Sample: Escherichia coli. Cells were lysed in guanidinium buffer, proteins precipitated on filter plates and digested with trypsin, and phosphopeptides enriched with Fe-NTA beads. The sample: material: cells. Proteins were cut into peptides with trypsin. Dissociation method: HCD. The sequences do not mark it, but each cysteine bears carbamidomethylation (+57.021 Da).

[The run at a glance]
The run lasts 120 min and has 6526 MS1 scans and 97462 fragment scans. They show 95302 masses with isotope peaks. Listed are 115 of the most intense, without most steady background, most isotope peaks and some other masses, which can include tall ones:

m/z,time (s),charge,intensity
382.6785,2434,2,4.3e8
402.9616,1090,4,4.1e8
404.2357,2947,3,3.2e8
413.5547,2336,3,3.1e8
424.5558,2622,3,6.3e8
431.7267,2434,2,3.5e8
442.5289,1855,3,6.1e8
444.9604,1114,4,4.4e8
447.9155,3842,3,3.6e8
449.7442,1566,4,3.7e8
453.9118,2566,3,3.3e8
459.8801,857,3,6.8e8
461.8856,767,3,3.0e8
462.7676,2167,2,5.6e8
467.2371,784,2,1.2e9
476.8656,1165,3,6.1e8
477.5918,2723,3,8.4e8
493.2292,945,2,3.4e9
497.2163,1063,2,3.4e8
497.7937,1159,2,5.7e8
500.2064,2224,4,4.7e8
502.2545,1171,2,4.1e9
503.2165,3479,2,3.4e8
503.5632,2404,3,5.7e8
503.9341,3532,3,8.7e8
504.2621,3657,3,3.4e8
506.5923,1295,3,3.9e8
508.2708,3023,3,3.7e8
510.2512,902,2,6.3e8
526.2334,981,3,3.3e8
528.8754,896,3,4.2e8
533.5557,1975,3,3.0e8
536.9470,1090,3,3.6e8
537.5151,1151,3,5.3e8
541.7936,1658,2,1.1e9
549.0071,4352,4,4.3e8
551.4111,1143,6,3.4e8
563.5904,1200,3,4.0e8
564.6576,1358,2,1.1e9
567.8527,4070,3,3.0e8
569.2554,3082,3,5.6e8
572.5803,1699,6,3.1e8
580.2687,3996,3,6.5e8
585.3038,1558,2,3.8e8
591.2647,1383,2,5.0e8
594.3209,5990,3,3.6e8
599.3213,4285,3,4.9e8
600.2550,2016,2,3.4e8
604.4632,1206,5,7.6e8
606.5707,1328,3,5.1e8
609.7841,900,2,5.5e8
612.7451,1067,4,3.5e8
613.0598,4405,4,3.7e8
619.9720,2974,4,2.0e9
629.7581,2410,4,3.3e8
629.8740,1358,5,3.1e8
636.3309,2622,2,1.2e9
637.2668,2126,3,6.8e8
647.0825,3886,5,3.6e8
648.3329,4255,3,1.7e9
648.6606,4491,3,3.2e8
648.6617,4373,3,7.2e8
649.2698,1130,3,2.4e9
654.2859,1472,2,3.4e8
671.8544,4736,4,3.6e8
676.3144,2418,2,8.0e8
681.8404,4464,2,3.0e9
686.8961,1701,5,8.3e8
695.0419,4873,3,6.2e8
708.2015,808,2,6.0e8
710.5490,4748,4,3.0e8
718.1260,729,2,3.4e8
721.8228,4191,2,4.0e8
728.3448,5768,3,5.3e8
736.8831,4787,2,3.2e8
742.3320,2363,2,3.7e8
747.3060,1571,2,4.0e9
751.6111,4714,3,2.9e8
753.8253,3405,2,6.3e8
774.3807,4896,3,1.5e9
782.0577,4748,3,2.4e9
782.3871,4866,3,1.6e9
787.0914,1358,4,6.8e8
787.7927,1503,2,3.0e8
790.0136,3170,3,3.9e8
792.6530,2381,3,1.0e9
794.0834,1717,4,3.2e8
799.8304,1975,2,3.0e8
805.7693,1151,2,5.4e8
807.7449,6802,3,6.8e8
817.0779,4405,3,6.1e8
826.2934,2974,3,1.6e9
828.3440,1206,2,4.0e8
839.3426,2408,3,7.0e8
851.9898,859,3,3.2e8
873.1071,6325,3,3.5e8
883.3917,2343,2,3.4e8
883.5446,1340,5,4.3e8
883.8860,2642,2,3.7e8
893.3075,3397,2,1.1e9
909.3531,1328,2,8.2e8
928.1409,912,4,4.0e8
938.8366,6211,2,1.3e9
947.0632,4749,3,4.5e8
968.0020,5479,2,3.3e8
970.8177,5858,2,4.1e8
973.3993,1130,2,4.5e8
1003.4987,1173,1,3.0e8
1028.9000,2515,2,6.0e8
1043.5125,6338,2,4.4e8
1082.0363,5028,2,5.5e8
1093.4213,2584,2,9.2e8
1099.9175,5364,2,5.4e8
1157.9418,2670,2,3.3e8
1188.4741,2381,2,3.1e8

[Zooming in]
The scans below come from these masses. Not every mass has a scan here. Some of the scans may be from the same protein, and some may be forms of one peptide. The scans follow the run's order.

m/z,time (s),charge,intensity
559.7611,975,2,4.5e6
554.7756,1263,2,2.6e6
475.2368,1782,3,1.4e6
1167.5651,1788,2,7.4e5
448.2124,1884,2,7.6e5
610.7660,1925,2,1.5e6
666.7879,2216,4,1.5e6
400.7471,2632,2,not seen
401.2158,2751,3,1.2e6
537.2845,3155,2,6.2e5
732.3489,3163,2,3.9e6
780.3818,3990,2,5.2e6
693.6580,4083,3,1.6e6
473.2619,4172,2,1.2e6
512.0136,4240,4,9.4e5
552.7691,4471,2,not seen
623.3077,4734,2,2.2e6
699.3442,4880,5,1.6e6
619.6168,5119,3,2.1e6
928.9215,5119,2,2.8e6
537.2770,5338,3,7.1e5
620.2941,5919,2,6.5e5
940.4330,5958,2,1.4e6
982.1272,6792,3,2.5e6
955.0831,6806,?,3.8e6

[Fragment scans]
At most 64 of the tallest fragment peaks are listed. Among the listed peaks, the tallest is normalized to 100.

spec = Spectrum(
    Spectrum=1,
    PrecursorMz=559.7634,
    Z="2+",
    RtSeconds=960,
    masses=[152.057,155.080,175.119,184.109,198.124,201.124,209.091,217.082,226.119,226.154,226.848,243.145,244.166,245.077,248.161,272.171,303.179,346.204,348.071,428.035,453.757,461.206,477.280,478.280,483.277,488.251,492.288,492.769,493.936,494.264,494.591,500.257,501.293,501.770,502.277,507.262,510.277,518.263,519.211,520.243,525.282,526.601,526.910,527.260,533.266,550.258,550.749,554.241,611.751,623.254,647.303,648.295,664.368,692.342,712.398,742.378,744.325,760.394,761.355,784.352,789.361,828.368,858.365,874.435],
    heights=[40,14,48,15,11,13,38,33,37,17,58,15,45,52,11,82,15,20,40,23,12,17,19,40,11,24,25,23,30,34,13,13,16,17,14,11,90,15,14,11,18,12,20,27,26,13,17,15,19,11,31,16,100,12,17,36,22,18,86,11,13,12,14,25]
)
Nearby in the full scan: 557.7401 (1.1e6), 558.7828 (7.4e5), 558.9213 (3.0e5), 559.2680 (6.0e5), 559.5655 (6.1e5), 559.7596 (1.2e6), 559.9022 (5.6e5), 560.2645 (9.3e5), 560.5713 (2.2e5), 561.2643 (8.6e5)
Candidate peptides:
1) DEINNTEQR 90%
From: DNA topoisomerase 4 subunit B (parE, P20083)
Peaks accounted for: 175.119 = y1 | 217.082 = a2 | 245.077 = b2 | 303.179 = y2 | 533.266 = y4 | 550.749 = parent-H2O++ | 647.303 = y5 | 744.325 = y6-NH3 | 761.355 = y6 | 874.435 = y7

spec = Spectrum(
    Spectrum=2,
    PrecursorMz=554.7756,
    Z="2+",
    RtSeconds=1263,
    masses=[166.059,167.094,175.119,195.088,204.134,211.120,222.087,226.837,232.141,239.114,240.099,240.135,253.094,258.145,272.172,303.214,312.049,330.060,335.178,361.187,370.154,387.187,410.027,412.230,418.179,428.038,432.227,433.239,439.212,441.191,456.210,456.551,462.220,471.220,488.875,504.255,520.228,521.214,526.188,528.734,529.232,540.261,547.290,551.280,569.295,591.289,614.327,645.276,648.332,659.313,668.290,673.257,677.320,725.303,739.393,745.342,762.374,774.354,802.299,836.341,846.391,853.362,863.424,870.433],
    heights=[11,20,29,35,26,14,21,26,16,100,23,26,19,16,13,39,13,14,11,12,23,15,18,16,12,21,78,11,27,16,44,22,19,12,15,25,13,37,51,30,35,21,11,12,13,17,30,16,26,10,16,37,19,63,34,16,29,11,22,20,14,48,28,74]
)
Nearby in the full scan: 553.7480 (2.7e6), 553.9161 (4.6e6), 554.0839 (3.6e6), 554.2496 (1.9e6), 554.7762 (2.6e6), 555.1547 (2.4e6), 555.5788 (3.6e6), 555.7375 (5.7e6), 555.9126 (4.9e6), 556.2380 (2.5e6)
Candidate peptides:
1) THMAVHPMGK 99%
From: Ribosomal large subunit pseudouridine synthase D (rluD, Q8X9F0)
Peaks accounted for: 204.134 = y2 | 211.120 = a2 | 239.114 = b2 | 335.178 = y3 | 370.154 = b3 | 432.227 = y4 | 439.212 = int. HMAV | 441.191 = b4 | 504.255 = y9++ | 540.261 = b5 | 659.313 = b6-H2O | 677.320 = b6 | 739.393 = y7 | 870.433 = y8

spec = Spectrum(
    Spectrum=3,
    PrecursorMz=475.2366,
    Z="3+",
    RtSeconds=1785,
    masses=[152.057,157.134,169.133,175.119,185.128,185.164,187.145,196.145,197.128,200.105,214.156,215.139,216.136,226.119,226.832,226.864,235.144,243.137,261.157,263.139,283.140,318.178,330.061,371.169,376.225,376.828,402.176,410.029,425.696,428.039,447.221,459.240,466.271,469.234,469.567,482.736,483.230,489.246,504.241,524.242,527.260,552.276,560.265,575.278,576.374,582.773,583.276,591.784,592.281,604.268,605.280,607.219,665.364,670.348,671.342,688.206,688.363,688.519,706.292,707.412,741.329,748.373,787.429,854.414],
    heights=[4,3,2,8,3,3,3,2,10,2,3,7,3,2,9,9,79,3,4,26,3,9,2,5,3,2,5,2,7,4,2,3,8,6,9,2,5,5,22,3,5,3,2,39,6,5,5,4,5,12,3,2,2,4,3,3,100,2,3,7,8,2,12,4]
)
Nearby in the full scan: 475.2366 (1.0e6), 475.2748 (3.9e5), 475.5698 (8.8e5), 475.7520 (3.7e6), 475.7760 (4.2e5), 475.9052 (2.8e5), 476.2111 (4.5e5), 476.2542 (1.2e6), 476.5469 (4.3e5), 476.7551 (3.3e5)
Candidate peptides:
1) QLEAQLHDANER 99%
From: Probable ATP-binding protein YheS (yheS, P63390)
Peaks accounted for: 175.119 = y1 | 214.156 = a2 | 371.169 = y6++ | 469.234 = parent-H2O+++ | 469.567 = parent-NH3+++ | 482.736 = y8-H2O++ | 483.230 = y8-NH3++ | 489.246 = y4 | 527.260 = y9++ | 552.276 = b5-H2O | 582.773 = y10-H2O++ | 583.276 = y10-NH3++ | 591.784 = y10++ | 592.281 = y10++ iso1 | 604.268 = y5 | 665.364 = b6-H2O | 741.329 = y6 | 854.414 = y7
Looks chimeric with: YVLAGEGNK/2 at m/z 475.75, with 261.157 = y2 | 263.139 = b2 | 318.178 = y3 | 376.225 = b3 | 447.221 = y4 | 504.241 = y5 | 575.278 = y6 | 688.363 = y7 | 787.429 = y8

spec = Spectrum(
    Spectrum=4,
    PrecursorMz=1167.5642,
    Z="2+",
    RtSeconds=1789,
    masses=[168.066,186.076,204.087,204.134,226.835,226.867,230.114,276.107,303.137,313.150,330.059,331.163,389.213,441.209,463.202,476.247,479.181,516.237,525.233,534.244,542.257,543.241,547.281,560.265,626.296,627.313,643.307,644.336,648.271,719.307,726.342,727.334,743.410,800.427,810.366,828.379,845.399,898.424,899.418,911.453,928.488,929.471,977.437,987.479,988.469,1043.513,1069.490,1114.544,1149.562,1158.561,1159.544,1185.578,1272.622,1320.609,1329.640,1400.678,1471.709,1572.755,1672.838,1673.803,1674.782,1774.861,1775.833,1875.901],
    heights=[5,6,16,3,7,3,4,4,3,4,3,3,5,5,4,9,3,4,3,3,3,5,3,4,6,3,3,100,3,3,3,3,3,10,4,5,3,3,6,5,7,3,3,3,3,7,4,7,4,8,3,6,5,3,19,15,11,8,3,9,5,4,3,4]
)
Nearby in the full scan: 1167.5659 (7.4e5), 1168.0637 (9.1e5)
Candidate peptides:
1) QTTQTTTTAAGSAADQGVPASGQGK 99%
From: Membrane protein insertase YidC (yidC, P25714)
Peaks accounted for: 204.134 = y2 | 230.114 = b2 | 313.150 = b3-H2O | 331.163 = b3 | 389.213 = y4 | 441.209 = b4-H2O | 476.247 = y5 | 542.257 = b5-H2O | 543.241 = b5-NH3 | 547.281 = y6 | 560.265 = b5 | 627.313 = y7-NH3 | 643.307 = b6-H2O | 644.336 = y7 | 743.410 = y8 | 800.427 = y9 | 845.399 = b8-H2O | 911.453 = y10-NH3 | 928.488 = y10 | 987.479 = b10-H2O | 988.469 = b10-NH3 | 1043.513 = y11 | 1114.544 = y12 | 1158.561 = parent-H2O++ | 1185.578 = y13 | 1272.622 = y14 | 1329.640 = y15 | 1400.678 = y16 | 1471.709 = y17 | 1572.755 = y18 | 1673.803 = y19 | 1774.861 = y20 | 1875.901 = y21

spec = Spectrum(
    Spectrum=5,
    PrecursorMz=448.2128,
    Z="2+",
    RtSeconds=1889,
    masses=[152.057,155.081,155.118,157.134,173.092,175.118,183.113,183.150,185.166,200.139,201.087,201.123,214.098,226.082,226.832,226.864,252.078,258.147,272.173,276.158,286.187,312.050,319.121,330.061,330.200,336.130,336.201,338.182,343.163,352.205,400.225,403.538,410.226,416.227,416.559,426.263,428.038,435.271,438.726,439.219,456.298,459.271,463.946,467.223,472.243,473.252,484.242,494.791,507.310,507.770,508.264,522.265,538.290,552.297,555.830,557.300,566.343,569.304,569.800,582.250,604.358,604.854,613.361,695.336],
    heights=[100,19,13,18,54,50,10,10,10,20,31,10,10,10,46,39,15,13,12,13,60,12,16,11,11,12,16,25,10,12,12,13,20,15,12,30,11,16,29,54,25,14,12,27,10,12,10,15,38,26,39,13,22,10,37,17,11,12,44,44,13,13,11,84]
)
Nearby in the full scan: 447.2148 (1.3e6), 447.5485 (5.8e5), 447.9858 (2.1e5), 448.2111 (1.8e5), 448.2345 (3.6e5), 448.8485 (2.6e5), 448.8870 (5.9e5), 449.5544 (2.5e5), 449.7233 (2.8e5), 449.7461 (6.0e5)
Candidate peptides:
1) AELDEYR 99%
From: Z-ring associated protein G (zapG, P0ADW5)
Peaks accounted for: 173.092 = a2 | 175.118 = y1 | 201.087 = b2 | 338.182 = y2 | 467.223 = y3 | 582.250 = y4 | 695.336 = y5

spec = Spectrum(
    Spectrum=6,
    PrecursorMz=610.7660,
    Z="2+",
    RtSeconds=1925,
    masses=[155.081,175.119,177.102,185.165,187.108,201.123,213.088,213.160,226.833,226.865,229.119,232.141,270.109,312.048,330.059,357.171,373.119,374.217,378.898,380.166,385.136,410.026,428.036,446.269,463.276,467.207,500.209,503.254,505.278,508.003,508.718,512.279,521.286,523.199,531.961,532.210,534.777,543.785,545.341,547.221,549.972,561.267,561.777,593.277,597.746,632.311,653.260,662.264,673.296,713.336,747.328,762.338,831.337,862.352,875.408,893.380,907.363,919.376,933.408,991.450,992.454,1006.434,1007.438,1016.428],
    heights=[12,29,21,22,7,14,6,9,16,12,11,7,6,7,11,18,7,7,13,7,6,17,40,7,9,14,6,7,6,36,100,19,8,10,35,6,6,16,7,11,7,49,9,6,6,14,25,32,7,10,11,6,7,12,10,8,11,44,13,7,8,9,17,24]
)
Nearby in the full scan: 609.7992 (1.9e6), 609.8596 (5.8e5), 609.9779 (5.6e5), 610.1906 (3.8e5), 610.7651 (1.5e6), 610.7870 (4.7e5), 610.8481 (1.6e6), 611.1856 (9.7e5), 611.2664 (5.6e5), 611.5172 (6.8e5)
Candidate peptides:
1) GFPGDDEEAQR 99%
From: Exodeoxyribonuclease III (xthA, P09030)
Peaks accounted for: 175.119 = y1 | 177.102 = a2 | 270.109 = int. PGD | 374.217 = y3 | 385.136 = int. PGDD | 500.209 = y9-NH3++ | 503.254 = y4 | 508.718 = y9++ | 747.328 = y6 | 862.352 = y7 | 919.376 = y8 | 1016.428 = y9

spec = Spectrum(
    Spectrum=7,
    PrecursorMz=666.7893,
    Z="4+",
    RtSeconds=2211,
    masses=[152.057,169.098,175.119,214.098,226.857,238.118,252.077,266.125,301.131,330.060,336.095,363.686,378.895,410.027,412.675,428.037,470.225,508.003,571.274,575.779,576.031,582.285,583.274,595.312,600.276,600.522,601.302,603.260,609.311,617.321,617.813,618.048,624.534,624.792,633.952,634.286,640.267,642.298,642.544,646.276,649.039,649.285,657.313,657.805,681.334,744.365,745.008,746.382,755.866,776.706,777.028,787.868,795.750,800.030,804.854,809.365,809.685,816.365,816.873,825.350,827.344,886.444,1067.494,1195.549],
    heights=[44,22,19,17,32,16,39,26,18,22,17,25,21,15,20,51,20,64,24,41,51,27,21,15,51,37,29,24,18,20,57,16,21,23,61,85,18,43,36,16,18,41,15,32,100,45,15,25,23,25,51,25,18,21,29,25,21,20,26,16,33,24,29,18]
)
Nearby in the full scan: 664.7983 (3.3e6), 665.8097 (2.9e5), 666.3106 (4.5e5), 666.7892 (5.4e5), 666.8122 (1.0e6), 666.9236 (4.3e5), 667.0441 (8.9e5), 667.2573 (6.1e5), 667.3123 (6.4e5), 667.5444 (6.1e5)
Candidate peptides: none found

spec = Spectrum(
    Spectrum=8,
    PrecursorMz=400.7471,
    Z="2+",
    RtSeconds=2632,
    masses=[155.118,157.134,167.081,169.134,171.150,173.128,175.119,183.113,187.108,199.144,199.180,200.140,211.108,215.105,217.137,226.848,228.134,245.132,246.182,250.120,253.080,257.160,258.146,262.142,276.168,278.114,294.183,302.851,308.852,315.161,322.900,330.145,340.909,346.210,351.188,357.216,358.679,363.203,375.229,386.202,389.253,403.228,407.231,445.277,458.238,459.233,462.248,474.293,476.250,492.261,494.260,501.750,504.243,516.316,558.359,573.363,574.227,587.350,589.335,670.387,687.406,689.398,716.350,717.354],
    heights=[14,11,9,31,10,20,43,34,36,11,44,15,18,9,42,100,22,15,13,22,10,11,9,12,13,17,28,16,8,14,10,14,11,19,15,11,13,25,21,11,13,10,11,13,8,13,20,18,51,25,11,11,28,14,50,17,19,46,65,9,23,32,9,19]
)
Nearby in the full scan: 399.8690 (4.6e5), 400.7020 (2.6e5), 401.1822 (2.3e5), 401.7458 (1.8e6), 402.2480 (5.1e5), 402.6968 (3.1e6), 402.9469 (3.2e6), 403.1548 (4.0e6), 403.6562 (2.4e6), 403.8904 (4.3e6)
Candidate peptides:
1) LNVVEVK 90%
From: tRNA-cytidine(32) 2-sulfurtransferase (ttcA, Q8X8Q5)
Peaks accounted for: 200.140 = a2 | 211.108 = b2-NH3 | 228.134 = b2 | 246.182 = y2 | 357.216 = y3-H2O | 375.229 = y3 | 474.293 = y4 | 573.363 = y5 | 670.387 = y6-NH3 | 687.406 = y6

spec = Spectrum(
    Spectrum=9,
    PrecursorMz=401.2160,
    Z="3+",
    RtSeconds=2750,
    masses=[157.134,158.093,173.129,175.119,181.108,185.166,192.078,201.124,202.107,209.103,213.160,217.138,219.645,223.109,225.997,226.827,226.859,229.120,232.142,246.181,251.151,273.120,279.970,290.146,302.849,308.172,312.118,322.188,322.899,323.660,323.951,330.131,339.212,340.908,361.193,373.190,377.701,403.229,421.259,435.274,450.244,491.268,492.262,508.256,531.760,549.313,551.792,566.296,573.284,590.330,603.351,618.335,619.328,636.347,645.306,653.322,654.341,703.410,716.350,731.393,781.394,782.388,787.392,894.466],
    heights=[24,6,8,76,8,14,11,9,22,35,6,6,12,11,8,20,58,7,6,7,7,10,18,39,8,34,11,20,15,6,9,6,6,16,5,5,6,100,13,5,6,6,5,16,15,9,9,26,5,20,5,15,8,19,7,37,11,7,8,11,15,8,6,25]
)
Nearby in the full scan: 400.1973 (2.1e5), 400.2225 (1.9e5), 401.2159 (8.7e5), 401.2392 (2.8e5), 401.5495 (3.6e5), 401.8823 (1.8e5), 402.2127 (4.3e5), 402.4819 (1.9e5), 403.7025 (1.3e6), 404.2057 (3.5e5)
Candidate peptides:
1) VAHLQSYIDR 99%
From: Probable ATP-binding protein YheS (yheS, P63390)
Peaks accounted for: 158.093 = y1-NH3 | 175.119 = y1 | 181.108 = int. AH-CO | 201.124 = int. ID-CO | 209.103 = int. AH | 229.120 = int. ID | 251.151 = int. HL | 273.120 = y2-NH3 | 290.146 = y2 | 308.172 = b3 | 322.188 = int. AHL | 403.229 = y3 | 421.259 = b4 | 450.244 = int. AHLQ | 549.313 = b5 | 551.792 = y9++ | 566.296 = y4 | 618.335 = b6-H2O | 619.328 = b6-NH3 | 636.347 = b6 | 653.322 = y5 | 781.394 = y6 | 782.388 = b7-NH3 | 894.466 = y7

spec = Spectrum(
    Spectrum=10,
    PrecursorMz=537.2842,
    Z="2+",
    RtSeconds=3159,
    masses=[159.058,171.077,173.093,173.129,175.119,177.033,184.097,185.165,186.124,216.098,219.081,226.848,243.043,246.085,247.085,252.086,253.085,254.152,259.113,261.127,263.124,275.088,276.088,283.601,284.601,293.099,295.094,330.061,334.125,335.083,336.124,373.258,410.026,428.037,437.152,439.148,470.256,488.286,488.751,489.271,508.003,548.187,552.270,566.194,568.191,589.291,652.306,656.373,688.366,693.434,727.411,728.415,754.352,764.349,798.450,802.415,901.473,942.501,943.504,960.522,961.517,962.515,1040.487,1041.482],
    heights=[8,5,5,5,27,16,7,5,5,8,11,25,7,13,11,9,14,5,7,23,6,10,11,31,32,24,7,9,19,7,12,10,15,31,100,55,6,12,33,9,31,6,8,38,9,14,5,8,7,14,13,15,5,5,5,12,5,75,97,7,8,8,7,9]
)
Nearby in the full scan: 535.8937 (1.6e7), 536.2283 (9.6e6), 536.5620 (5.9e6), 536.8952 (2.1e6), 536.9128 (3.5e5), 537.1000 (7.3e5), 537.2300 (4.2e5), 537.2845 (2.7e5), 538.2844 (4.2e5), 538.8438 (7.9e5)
Candidate peptides:
1) ATVNVADLDR 90%
From: Uncharacterized protein YaeQ (yaeQ, P0AA97)
Peaks accounted for: 173.093 = b2 | 175.119 = y1 | 254.152 = b3-H2O | 589.291 = y5 | 688.366 = y6 | 802.415 = y7 | 901.473 = y8

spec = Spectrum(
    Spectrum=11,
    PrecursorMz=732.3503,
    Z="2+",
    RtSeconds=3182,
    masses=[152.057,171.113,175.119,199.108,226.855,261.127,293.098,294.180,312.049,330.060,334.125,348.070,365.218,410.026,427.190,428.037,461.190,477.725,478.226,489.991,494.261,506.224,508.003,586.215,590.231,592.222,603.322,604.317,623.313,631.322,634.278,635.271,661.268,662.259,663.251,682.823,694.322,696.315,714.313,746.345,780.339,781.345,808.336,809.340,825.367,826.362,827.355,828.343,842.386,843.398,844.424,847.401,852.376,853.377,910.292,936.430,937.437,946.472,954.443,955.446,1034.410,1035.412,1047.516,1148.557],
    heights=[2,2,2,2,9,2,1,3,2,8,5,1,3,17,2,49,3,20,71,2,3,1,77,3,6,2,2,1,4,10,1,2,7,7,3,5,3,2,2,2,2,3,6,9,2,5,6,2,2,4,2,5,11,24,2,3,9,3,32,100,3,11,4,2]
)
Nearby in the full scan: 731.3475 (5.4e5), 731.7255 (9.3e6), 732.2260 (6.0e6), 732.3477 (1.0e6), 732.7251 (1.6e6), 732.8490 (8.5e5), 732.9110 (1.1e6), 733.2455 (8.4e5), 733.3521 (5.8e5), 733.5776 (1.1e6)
Candidate peptides:
1) MSPTTVTDPMQQK 90%
From: Membrane protein insertase YidC (yidC, P25714)
Peaks accounted for: 623.313 = y11++ | 631.322 = y5 | 746.345 = y6 | 847.401 = y7 | 946.472 = y8 | 1047.516 = y9 | 1148.557 = y10

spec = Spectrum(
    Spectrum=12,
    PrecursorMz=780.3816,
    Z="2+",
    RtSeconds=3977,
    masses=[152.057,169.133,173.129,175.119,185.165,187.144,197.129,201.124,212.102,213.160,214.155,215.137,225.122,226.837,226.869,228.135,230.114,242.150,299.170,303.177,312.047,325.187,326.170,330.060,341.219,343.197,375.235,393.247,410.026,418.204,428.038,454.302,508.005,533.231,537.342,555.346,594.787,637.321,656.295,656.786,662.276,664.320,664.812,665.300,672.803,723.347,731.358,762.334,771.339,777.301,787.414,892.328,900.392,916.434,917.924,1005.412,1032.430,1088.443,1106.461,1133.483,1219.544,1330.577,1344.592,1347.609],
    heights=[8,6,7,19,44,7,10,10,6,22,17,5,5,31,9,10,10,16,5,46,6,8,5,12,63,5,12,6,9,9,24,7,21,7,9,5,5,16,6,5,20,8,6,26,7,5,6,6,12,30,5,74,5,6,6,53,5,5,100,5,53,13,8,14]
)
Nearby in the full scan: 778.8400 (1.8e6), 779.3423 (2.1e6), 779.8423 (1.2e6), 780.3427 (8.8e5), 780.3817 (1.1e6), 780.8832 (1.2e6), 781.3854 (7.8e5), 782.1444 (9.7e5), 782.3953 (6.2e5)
Candidate peptides:
1) LVQLTIDDEDDQR 99%
From: DNA topoisomerase 4 subunit B (parE, P20083)
Peaks accounted for: 175.119 = y1 | 185.165 = a2 | 187.144 = int. LT-CO | 197.129 = int. LT-H2O | 213.160 = b2 | 214.155 = int. QL-CO | 215.137 = int. LT | 228.135 = int. VQ | 242.150 = int. QL | 303.177 = y2 | 325.187 = int. QLT-H2O | 341.219 = b3 | 343.197 = int. QLT | 418.204 = y3 | 454.302 = b4 | 533.231 = y4 | 537.342 = b5-H2O | 555.346 = b5 | 662.276 = y5 | 665.300 = y11-H2O++ | 777.301 = y6 | 892.328 = y7 | 1005.412 = y8 | 1088.443 = y9-H2O | 1106.461 = y9 | 1219.544 = y10 | 1330.577 = y11-NH3 | 1347.609 = y11

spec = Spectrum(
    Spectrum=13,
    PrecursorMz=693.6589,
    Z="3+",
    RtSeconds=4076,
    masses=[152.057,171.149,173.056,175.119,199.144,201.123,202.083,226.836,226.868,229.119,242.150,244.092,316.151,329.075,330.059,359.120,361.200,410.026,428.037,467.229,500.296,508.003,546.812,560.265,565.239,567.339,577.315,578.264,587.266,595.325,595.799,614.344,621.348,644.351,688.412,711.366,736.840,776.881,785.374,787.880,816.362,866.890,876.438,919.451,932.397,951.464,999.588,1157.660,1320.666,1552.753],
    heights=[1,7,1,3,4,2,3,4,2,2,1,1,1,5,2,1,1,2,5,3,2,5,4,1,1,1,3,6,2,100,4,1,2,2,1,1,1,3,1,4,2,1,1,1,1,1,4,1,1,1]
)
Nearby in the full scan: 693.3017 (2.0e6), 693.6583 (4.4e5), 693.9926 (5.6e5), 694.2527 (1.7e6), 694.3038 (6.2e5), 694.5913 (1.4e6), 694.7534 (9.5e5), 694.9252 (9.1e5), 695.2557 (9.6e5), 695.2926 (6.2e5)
Candidate peptides: unidentified

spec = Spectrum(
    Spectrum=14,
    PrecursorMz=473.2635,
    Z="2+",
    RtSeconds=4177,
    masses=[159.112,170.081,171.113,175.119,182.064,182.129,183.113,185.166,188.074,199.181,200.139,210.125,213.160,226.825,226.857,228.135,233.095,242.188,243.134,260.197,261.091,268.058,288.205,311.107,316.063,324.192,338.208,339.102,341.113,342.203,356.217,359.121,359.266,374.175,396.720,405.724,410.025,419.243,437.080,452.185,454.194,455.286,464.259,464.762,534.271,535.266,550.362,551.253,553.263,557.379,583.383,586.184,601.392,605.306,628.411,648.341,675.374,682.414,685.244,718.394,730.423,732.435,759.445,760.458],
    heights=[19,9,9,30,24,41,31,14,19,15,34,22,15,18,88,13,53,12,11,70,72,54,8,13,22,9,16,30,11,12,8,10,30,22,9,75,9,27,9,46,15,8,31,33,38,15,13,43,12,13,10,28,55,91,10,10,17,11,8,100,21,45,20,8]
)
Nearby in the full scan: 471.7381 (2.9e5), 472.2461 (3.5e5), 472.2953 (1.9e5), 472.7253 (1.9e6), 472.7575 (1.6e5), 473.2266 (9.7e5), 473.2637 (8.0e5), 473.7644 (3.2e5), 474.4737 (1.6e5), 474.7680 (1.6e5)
Candidate peptides:
1) QVIADMLR 99%
From: tRNA-cytidine(32) 2-sulfurtransferase (ttcA, Q8X8Q5)
Peaks accounted for: 175.119 = y1 | 200.139 = a2 | 210.125 = b2-H2O | 228.135 = b2 | 288.205 = y2 | 324.192 = b3-NH3 | 419.243 = y3 | 464.259 = parent-H2O++ | 464.762 = parent-H2O++ iso1 | 534.271 = y4 | 605.306 = y5 | 718.394 = y6

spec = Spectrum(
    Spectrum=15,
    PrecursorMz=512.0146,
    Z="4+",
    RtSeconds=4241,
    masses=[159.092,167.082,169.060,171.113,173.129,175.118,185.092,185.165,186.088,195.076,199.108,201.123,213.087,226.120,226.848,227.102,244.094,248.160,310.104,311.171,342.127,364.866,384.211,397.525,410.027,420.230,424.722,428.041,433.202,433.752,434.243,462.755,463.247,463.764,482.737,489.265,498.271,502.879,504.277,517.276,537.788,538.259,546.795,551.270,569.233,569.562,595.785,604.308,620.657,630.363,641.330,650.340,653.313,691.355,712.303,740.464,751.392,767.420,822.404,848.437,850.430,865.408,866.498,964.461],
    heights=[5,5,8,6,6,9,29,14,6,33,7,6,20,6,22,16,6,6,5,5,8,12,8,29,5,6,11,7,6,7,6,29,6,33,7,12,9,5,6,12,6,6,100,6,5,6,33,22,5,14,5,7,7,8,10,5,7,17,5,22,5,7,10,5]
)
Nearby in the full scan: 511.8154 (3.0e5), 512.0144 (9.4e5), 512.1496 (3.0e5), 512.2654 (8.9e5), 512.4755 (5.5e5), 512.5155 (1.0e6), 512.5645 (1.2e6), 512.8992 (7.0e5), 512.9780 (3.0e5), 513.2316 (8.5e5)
Candidate peptides:
1) ANGLNHYLADKPTVMAAMK 90%
From: 7-cyano-7-deazaguanine synthase (queC, P77756)
Peaks accounted for: 169.060 = b2-NH3 | 186.088 = b2 | 420.230 = y4 | 424.722 = y8++ | 551.270 = y5 | 620.657 = y17+++ | 650.340 = y6 | 751.392 = y7 | 848.437 = y8

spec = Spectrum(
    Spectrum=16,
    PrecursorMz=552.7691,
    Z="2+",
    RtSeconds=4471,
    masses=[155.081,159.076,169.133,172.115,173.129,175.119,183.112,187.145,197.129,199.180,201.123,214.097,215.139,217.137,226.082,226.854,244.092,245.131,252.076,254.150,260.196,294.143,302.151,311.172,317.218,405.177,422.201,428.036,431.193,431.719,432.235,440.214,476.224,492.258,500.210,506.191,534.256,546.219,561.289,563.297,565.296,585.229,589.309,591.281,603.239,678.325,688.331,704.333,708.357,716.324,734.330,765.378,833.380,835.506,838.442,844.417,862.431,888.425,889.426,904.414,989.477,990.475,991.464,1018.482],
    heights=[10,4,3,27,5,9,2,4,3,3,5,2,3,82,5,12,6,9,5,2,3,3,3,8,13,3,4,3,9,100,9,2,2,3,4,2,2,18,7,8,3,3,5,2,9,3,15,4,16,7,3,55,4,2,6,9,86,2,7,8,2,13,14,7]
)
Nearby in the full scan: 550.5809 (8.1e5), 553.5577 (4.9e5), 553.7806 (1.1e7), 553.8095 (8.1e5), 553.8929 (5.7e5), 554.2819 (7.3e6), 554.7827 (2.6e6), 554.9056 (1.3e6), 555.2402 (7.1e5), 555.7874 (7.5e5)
Candidate peptides:
1) LSAEDIWDR 90%
From: DNA topoisomerase 4 subunit B (parE, P20083)
Peaks accounted for: 173.129 = a2 | 175.119 = y1 | 183.112 = b2-H2O | 201.123 = b2 | 254.150 = b3-H2O | 476.224 = y3 | 589.309 = y4 | 704.333 = y5 | 833.380 = y6 | 904.414 = y7

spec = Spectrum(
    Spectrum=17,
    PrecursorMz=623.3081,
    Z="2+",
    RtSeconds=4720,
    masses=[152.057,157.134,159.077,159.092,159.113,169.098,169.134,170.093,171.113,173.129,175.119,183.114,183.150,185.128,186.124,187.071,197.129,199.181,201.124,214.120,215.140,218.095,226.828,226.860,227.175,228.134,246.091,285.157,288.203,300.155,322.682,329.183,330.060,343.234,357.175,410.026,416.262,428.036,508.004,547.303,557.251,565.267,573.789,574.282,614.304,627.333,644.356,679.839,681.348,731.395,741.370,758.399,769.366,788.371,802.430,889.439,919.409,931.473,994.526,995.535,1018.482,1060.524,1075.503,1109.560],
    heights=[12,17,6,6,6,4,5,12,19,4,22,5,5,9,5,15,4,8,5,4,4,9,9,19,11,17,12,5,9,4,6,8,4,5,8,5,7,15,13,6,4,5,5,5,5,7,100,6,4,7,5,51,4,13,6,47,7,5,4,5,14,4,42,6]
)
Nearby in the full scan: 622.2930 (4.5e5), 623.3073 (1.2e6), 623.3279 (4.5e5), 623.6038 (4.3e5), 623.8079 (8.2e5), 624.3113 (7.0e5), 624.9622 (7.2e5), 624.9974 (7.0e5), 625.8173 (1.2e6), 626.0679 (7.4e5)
Candidate peptides:
1) GLGEMNPMQLR 99%
From: DNA topoisomerase 4 subunit B (parE, P20083)
Peaks accounted for: 159.077 = int. GE-CO | 171.113 = b2 | 175.119 = y1 | 187.071 = int. GE | 218.095 = int. MN-CO | 228.134 = b3 | 246.091 = int. MN | 288.203 = y2 | 300.155 = int. LGE | 322.682 = y5++ | 329.183 = a4 | 357.175 = b4 | 416.262 = y3 | 547.303 = y4 | 614.304 = parent-H2O++ | 627.333 = y5-NH3 | 644.356 = y5 | 741.370 = y6-NH3 | 758.399 = y6 | 889.439 = y7 | 1018.482 = y8 | 1075.503 = y9

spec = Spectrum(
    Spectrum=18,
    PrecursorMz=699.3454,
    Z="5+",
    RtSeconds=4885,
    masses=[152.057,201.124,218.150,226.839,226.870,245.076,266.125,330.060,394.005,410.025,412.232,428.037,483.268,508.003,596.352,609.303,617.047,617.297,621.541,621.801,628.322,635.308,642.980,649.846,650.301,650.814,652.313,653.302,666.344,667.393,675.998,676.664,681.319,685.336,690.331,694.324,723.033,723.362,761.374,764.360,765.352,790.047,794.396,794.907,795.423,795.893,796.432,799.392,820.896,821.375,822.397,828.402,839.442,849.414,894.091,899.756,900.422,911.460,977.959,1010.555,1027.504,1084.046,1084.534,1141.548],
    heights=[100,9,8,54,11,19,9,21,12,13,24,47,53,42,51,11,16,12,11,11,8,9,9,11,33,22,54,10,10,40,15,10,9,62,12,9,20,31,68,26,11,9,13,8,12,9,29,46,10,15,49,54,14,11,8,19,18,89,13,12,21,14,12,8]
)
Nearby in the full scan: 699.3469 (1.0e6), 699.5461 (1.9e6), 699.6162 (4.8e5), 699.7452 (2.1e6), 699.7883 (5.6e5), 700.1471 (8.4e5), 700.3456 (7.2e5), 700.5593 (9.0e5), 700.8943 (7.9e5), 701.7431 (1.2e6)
Candidate peptides:
1) RPGMYTDTTRPNHLGQEVIDNSVDEALAGHAK 99%
From: DNA topoisomerase 4 subunit B (parE, P20083)
Peaks accounted for: 201.124 = y2-NH3 | 218.150 = y2 | 245.076 = int. DE | 266.125 = int. AGH | 412.232 = y4 | 483.268 = y5 | 596.352 = y6 | 609.303 = b16+++ | 652.313 = b17+++ | 667.393 = y7 | 685.336 = b18+++ | 723.033 = b19+++ | 723.362 = b19+++ iso1 | 761.374 = b20+++ | 764.360 = b13++ | 796.432 = y8 | 799.392 = b21+++ | 820.896 = b14++ | 821.375 = b7 | 828.402 = b22+++ | 849.414 = b15++ | 899.756 = b24+++ | 911.460 = y9 | 977.959 = b17++ | 1027.504 = b18++ | 1084.046 = b19++ | 1141.548 = b20++

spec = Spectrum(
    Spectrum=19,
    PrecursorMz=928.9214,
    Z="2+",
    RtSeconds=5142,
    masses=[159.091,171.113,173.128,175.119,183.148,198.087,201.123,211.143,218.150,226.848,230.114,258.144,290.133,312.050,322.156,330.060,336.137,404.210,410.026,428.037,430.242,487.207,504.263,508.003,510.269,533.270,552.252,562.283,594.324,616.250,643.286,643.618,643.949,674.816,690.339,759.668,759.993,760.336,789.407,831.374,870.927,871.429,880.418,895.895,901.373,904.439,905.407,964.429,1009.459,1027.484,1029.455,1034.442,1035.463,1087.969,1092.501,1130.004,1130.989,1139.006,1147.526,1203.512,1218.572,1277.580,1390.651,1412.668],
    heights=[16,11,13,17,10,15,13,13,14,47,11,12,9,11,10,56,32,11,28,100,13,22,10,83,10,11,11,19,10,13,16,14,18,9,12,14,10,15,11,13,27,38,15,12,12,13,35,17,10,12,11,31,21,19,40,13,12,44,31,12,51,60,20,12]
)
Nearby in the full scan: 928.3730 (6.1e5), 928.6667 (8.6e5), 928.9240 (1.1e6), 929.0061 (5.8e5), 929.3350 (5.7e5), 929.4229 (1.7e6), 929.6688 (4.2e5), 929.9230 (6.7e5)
Candidate peptides:
1) FGMMLGQGMDVQSAQEK 99%
From: Glycerol-3-phosphate dehydrogenase [NAD(P)+] (gpsA, P0A6S9)
Peaks accounted for: 258.144 = y2-H2O | 336.137 = b3 | 404.210 = y3 | 562.283 = y5 | 690.339 = y6 | 789.407 = y7 | 904.439 = y8 | 1035.463 = y9 | 1092.501 = y10 | 1203.512 = y11-NH3 | 1277.580 = y12 | 1390.651 = y13

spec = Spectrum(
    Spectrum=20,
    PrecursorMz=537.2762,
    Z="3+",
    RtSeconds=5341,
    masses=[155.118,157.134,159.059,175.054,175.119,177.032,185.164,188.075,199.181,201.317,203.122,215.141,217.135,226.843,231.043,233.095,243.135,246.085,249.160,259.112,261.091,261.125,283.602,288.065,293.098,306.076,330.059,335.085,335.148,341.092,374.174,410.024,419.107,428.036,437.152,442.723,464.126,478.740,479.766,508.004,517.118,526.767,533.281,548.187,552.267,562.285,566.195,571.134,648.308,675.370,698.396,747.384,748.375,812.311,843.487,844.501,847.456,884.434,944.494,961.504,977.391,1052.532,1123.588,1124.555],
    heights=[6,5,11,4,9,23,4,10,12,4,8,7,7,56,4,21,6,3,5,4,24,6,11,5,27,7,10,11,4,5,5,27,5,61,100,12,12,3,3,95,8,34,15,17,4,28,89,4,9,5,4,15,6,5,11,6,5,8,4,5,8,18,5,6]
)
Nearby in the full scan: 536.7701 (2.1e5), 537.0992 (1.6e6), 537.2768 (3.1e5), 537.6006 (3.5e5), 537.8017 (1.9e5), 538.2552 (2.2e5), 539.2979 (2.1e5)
Candidate peptides:
1) MELIAPAHVDNPFR 99%
From: Probable ATP-binding protein YheS (yheS, P63390)
Peaks accounted for: 175.119 = y1 | 233.095 = a2 | 261.091 = b2 | 374.174 = b3 | 442.723 = y7++ | 526.767 = y9++ | 533.281 = y4 | 562.285 = y10++ | 648.308 = y5 | 675.370 = y12++ | 747.384 = y6 | 884.434 = y7 | 944.494 = b9-H2O | 1052.532 = y9

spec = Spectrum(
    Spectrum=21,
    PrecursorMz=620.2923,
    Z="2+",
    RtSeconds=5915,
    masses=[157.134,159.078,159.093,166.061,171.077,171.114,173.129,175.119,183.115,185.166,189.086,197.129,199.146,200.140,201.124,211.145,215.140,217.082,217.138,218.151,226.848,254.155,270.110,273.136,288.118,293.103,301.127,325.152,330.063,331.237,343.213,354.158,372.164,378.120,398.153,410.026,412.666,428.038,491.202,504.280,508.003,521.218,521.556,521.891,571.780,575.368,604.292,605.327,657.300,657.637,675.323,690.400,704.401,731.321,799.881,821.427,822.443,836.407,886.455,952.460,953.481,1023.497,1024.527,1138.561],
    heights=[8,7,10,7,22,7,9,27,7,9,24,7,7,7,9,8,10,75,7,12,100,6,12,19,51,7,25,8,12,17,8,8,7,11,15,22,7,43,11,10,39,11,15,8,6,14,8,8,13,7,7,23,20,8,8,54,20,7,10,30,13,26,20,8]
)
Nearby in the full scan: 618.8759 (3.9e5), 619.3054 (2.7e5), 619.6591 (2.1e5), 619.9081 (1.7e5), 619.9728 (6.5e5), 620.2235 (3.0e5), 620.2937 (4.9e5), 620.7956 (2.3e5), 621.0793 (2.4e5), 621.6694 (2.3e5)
Candidate peptides:
1) TDAMMDMLLAK 99%
From: DNA topoisomerase 4 subunit B (parE, P20083)
Peaks accounted for: 189.086 = a2 | 200.140 = y2-H2O | 201.124 = y2-NH3 | 217.082 = b2 | 218.151 = y2 | 270.110 = b3-H2O | 288.118 = b3 | 331.237 = y3 | 491.202 = int. MDML | 575.368 = y5 | 821.427 = y7 | 952.460 = y8 | 1023.497 = y9

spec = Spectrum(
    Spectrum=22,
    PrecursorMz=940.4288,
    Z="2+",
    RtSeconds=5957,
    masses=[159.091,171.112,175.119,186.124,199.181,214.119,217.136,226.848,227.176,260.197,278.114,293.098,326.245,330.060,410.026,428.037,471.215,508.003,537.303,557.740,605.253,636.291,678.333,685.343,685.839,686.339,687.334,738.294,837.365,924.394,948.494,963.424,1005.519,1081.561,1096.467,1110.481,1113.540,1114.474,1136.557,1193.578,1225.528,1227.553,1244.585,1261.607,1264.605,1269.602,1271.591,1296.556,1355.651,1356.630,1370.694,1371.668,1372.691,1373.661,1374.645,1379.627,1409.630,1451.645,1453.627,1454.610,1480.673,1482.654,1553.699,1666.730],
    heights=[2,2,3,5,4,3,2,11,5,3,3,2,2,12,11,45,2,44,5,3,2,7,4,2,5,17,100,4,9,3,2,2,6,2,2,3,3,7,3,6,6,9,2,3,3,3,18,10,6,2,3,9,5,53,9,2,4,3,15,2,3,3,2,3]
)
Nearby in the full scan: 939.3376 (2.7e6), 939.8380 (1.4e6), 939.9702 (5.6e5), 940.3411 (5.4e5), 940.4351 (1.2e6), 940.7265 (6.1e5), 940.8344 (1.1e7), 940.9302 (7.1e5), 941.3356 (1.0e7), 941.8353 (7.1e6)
Candidate peptides:
1) NVGEAIADFNMIEEGDR 90%
From: tRNA-cytidine(32) 2-sulfurtransferase (ttcA, Q8X8Q5)
Peaks accounted for: 175.119 = y1 | 186.124 = a2 | 214.119 = b2 | 471.215 = b5 | 605.253 = y5 | 963.424 = y8 | 1110.481 = y9 | 1225.528 = y10 | 1296.556 = y11 | 1409.630 = y12 | 1480.673 = y13 | 1666.730 = y15

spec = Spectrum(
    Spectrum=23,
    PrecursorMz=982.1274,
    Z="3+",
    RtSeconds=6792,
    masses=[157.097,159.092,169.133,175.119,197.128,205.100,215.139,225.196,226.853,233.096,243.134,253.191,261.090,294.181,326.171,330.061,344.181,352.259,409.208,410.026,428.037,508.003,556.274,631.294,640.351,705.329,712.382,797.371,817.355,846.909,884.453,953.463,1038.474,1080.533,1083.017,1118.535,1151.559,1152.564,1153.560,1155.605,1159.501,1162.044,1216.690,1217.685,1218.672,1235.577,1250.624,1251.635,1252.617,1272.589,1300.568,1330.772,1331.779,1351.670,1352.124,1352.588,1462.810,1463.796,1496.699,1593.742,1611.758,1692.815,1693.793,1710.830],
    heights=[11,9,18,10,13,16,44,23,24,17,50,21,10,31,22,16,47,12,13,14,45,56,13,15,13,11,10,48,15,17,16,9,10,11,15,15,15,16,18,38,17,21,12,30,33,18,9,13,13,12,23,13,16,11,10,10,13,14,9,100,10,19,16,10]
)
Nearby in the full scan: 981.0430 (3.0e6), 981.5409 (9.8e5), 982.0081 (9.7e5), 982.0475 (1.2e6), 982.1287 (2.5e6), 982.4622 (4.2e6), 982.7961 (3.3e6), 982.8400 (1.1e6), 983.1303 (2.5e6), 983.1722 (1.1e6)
Candidate peptides:
1) IETMFSAMQNVVPSHLCDTNLFDFK 99%
From: tRNA-cytidine(32) 2-sulfurtransferase (ttcA, Q8X8Q5)
Peaks accounted for: 169.133 = int. VP-CO | 197.128 = int. VP | 205.100 = int. TM-CO | 215.139 = a2 | 233.096 = int. TM | 243.134 = b2 | 294.181 = y2 | 326.171 = b3-H2O | 344.181 = b3 | 409.208 = y3 | 556.274 = y4 | 705.329 = y11++ | 797.371 = y13++ | 846.909 = y14++ | 884.453 = y7 | 953.463 = y16++ | 1083.017 = y18++ | 1118.535 = y19++ | 1159.501 = y9 | 1162.044 = y20++ | 1235.577 = y21++ | 1272.589 = y10 | 1496.699 = y12 | 1593.742 = y13 | 1692.815 = y14

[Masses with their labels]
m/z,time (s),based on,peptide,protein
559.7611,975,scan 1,DEINNTEQR,parE
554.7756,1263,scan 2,THMAVHPMGK,rluD
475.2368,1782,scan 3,QLEAQLHDANER,yheS
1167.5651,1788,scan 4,QTTQTTTTAAGSAADQGVPASGQGK,yidC
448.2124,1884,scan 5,AELDEYR,zapG
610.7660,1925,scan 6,GFPGDDEEAQR,xthA
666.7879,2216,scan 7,not assigned,-
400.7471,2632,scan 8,LNVVEVK,ttcA
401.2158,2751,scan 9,VAHLQSYIDR,yheS
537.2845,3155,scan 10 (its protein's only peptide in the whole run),ATVNVADLDR,yaeQ (rests on one peptide)
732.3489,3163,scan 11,MSPTTVTDPMQQK,yidC
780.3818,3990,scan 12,LVQLTIDDEDDQR,parE
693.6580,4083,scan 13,not assigned,-
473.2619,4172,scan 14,QVIADMLR,ttcA
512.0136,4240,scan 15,ANGLNHYLADKPTVMAAMK,queC
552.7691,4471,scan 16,LSAEDIWDR,parE
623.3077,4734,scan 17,GLGEMNPMQLR,parE
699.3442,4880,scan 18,RPGMYTDTTRPNHLGQEVIDNSVDEALAGHAK,parE
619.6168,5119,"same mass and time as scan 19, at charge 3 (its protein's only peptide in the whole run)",FGMMLGQGMDVQSAQEK,gpsA (rests on one peptide)
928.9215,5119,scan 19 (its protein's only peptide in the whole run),FGMMLGQGMDVQSAQEK,gpsA (rests on one peptide)
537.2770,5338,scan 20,MELIAPAHVDNPFR,yheS
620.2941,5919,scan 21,TDAMMDMLLAK,parE
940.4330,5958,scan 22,NVGEAIADFNMIEEGDR,ttcA
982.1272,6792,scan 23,IETMFSAMQNVVPSHLCDTNLFDFK,ttcA
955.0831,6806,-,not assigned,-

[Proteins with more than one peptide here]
- Scans 1, 12, 16, 17, 18 and 21: 6 peptides of DNA topoisomerase 4 subunit B (parE, P20083). These scans cover residues 22-53, 204-212, 307-315, 565-575 and 586-609 of its 630 residues.
- Scans 3, 9 and 20: 3 peptides of Probable ATP-binding protein YheS (yheS, P63390). These scans cover residues 93-104, 256-265 and 286-299 of its 637 residues.
- Scans 4 and 11: 2 peptides of Membrane protein insertase YidC (yidC, P25714). These scans cover residues 35-59 and 481-493 of its 548 residues.
- Scans 8, 14, 22 and 23: 4 peptides of tRNA-cytidine(32) 2-sulfurtransferase (ttcA, Q8X8Q5). These scans cover residues 25-41, 222-229, 239-263 and 305-311 of its 311 residues.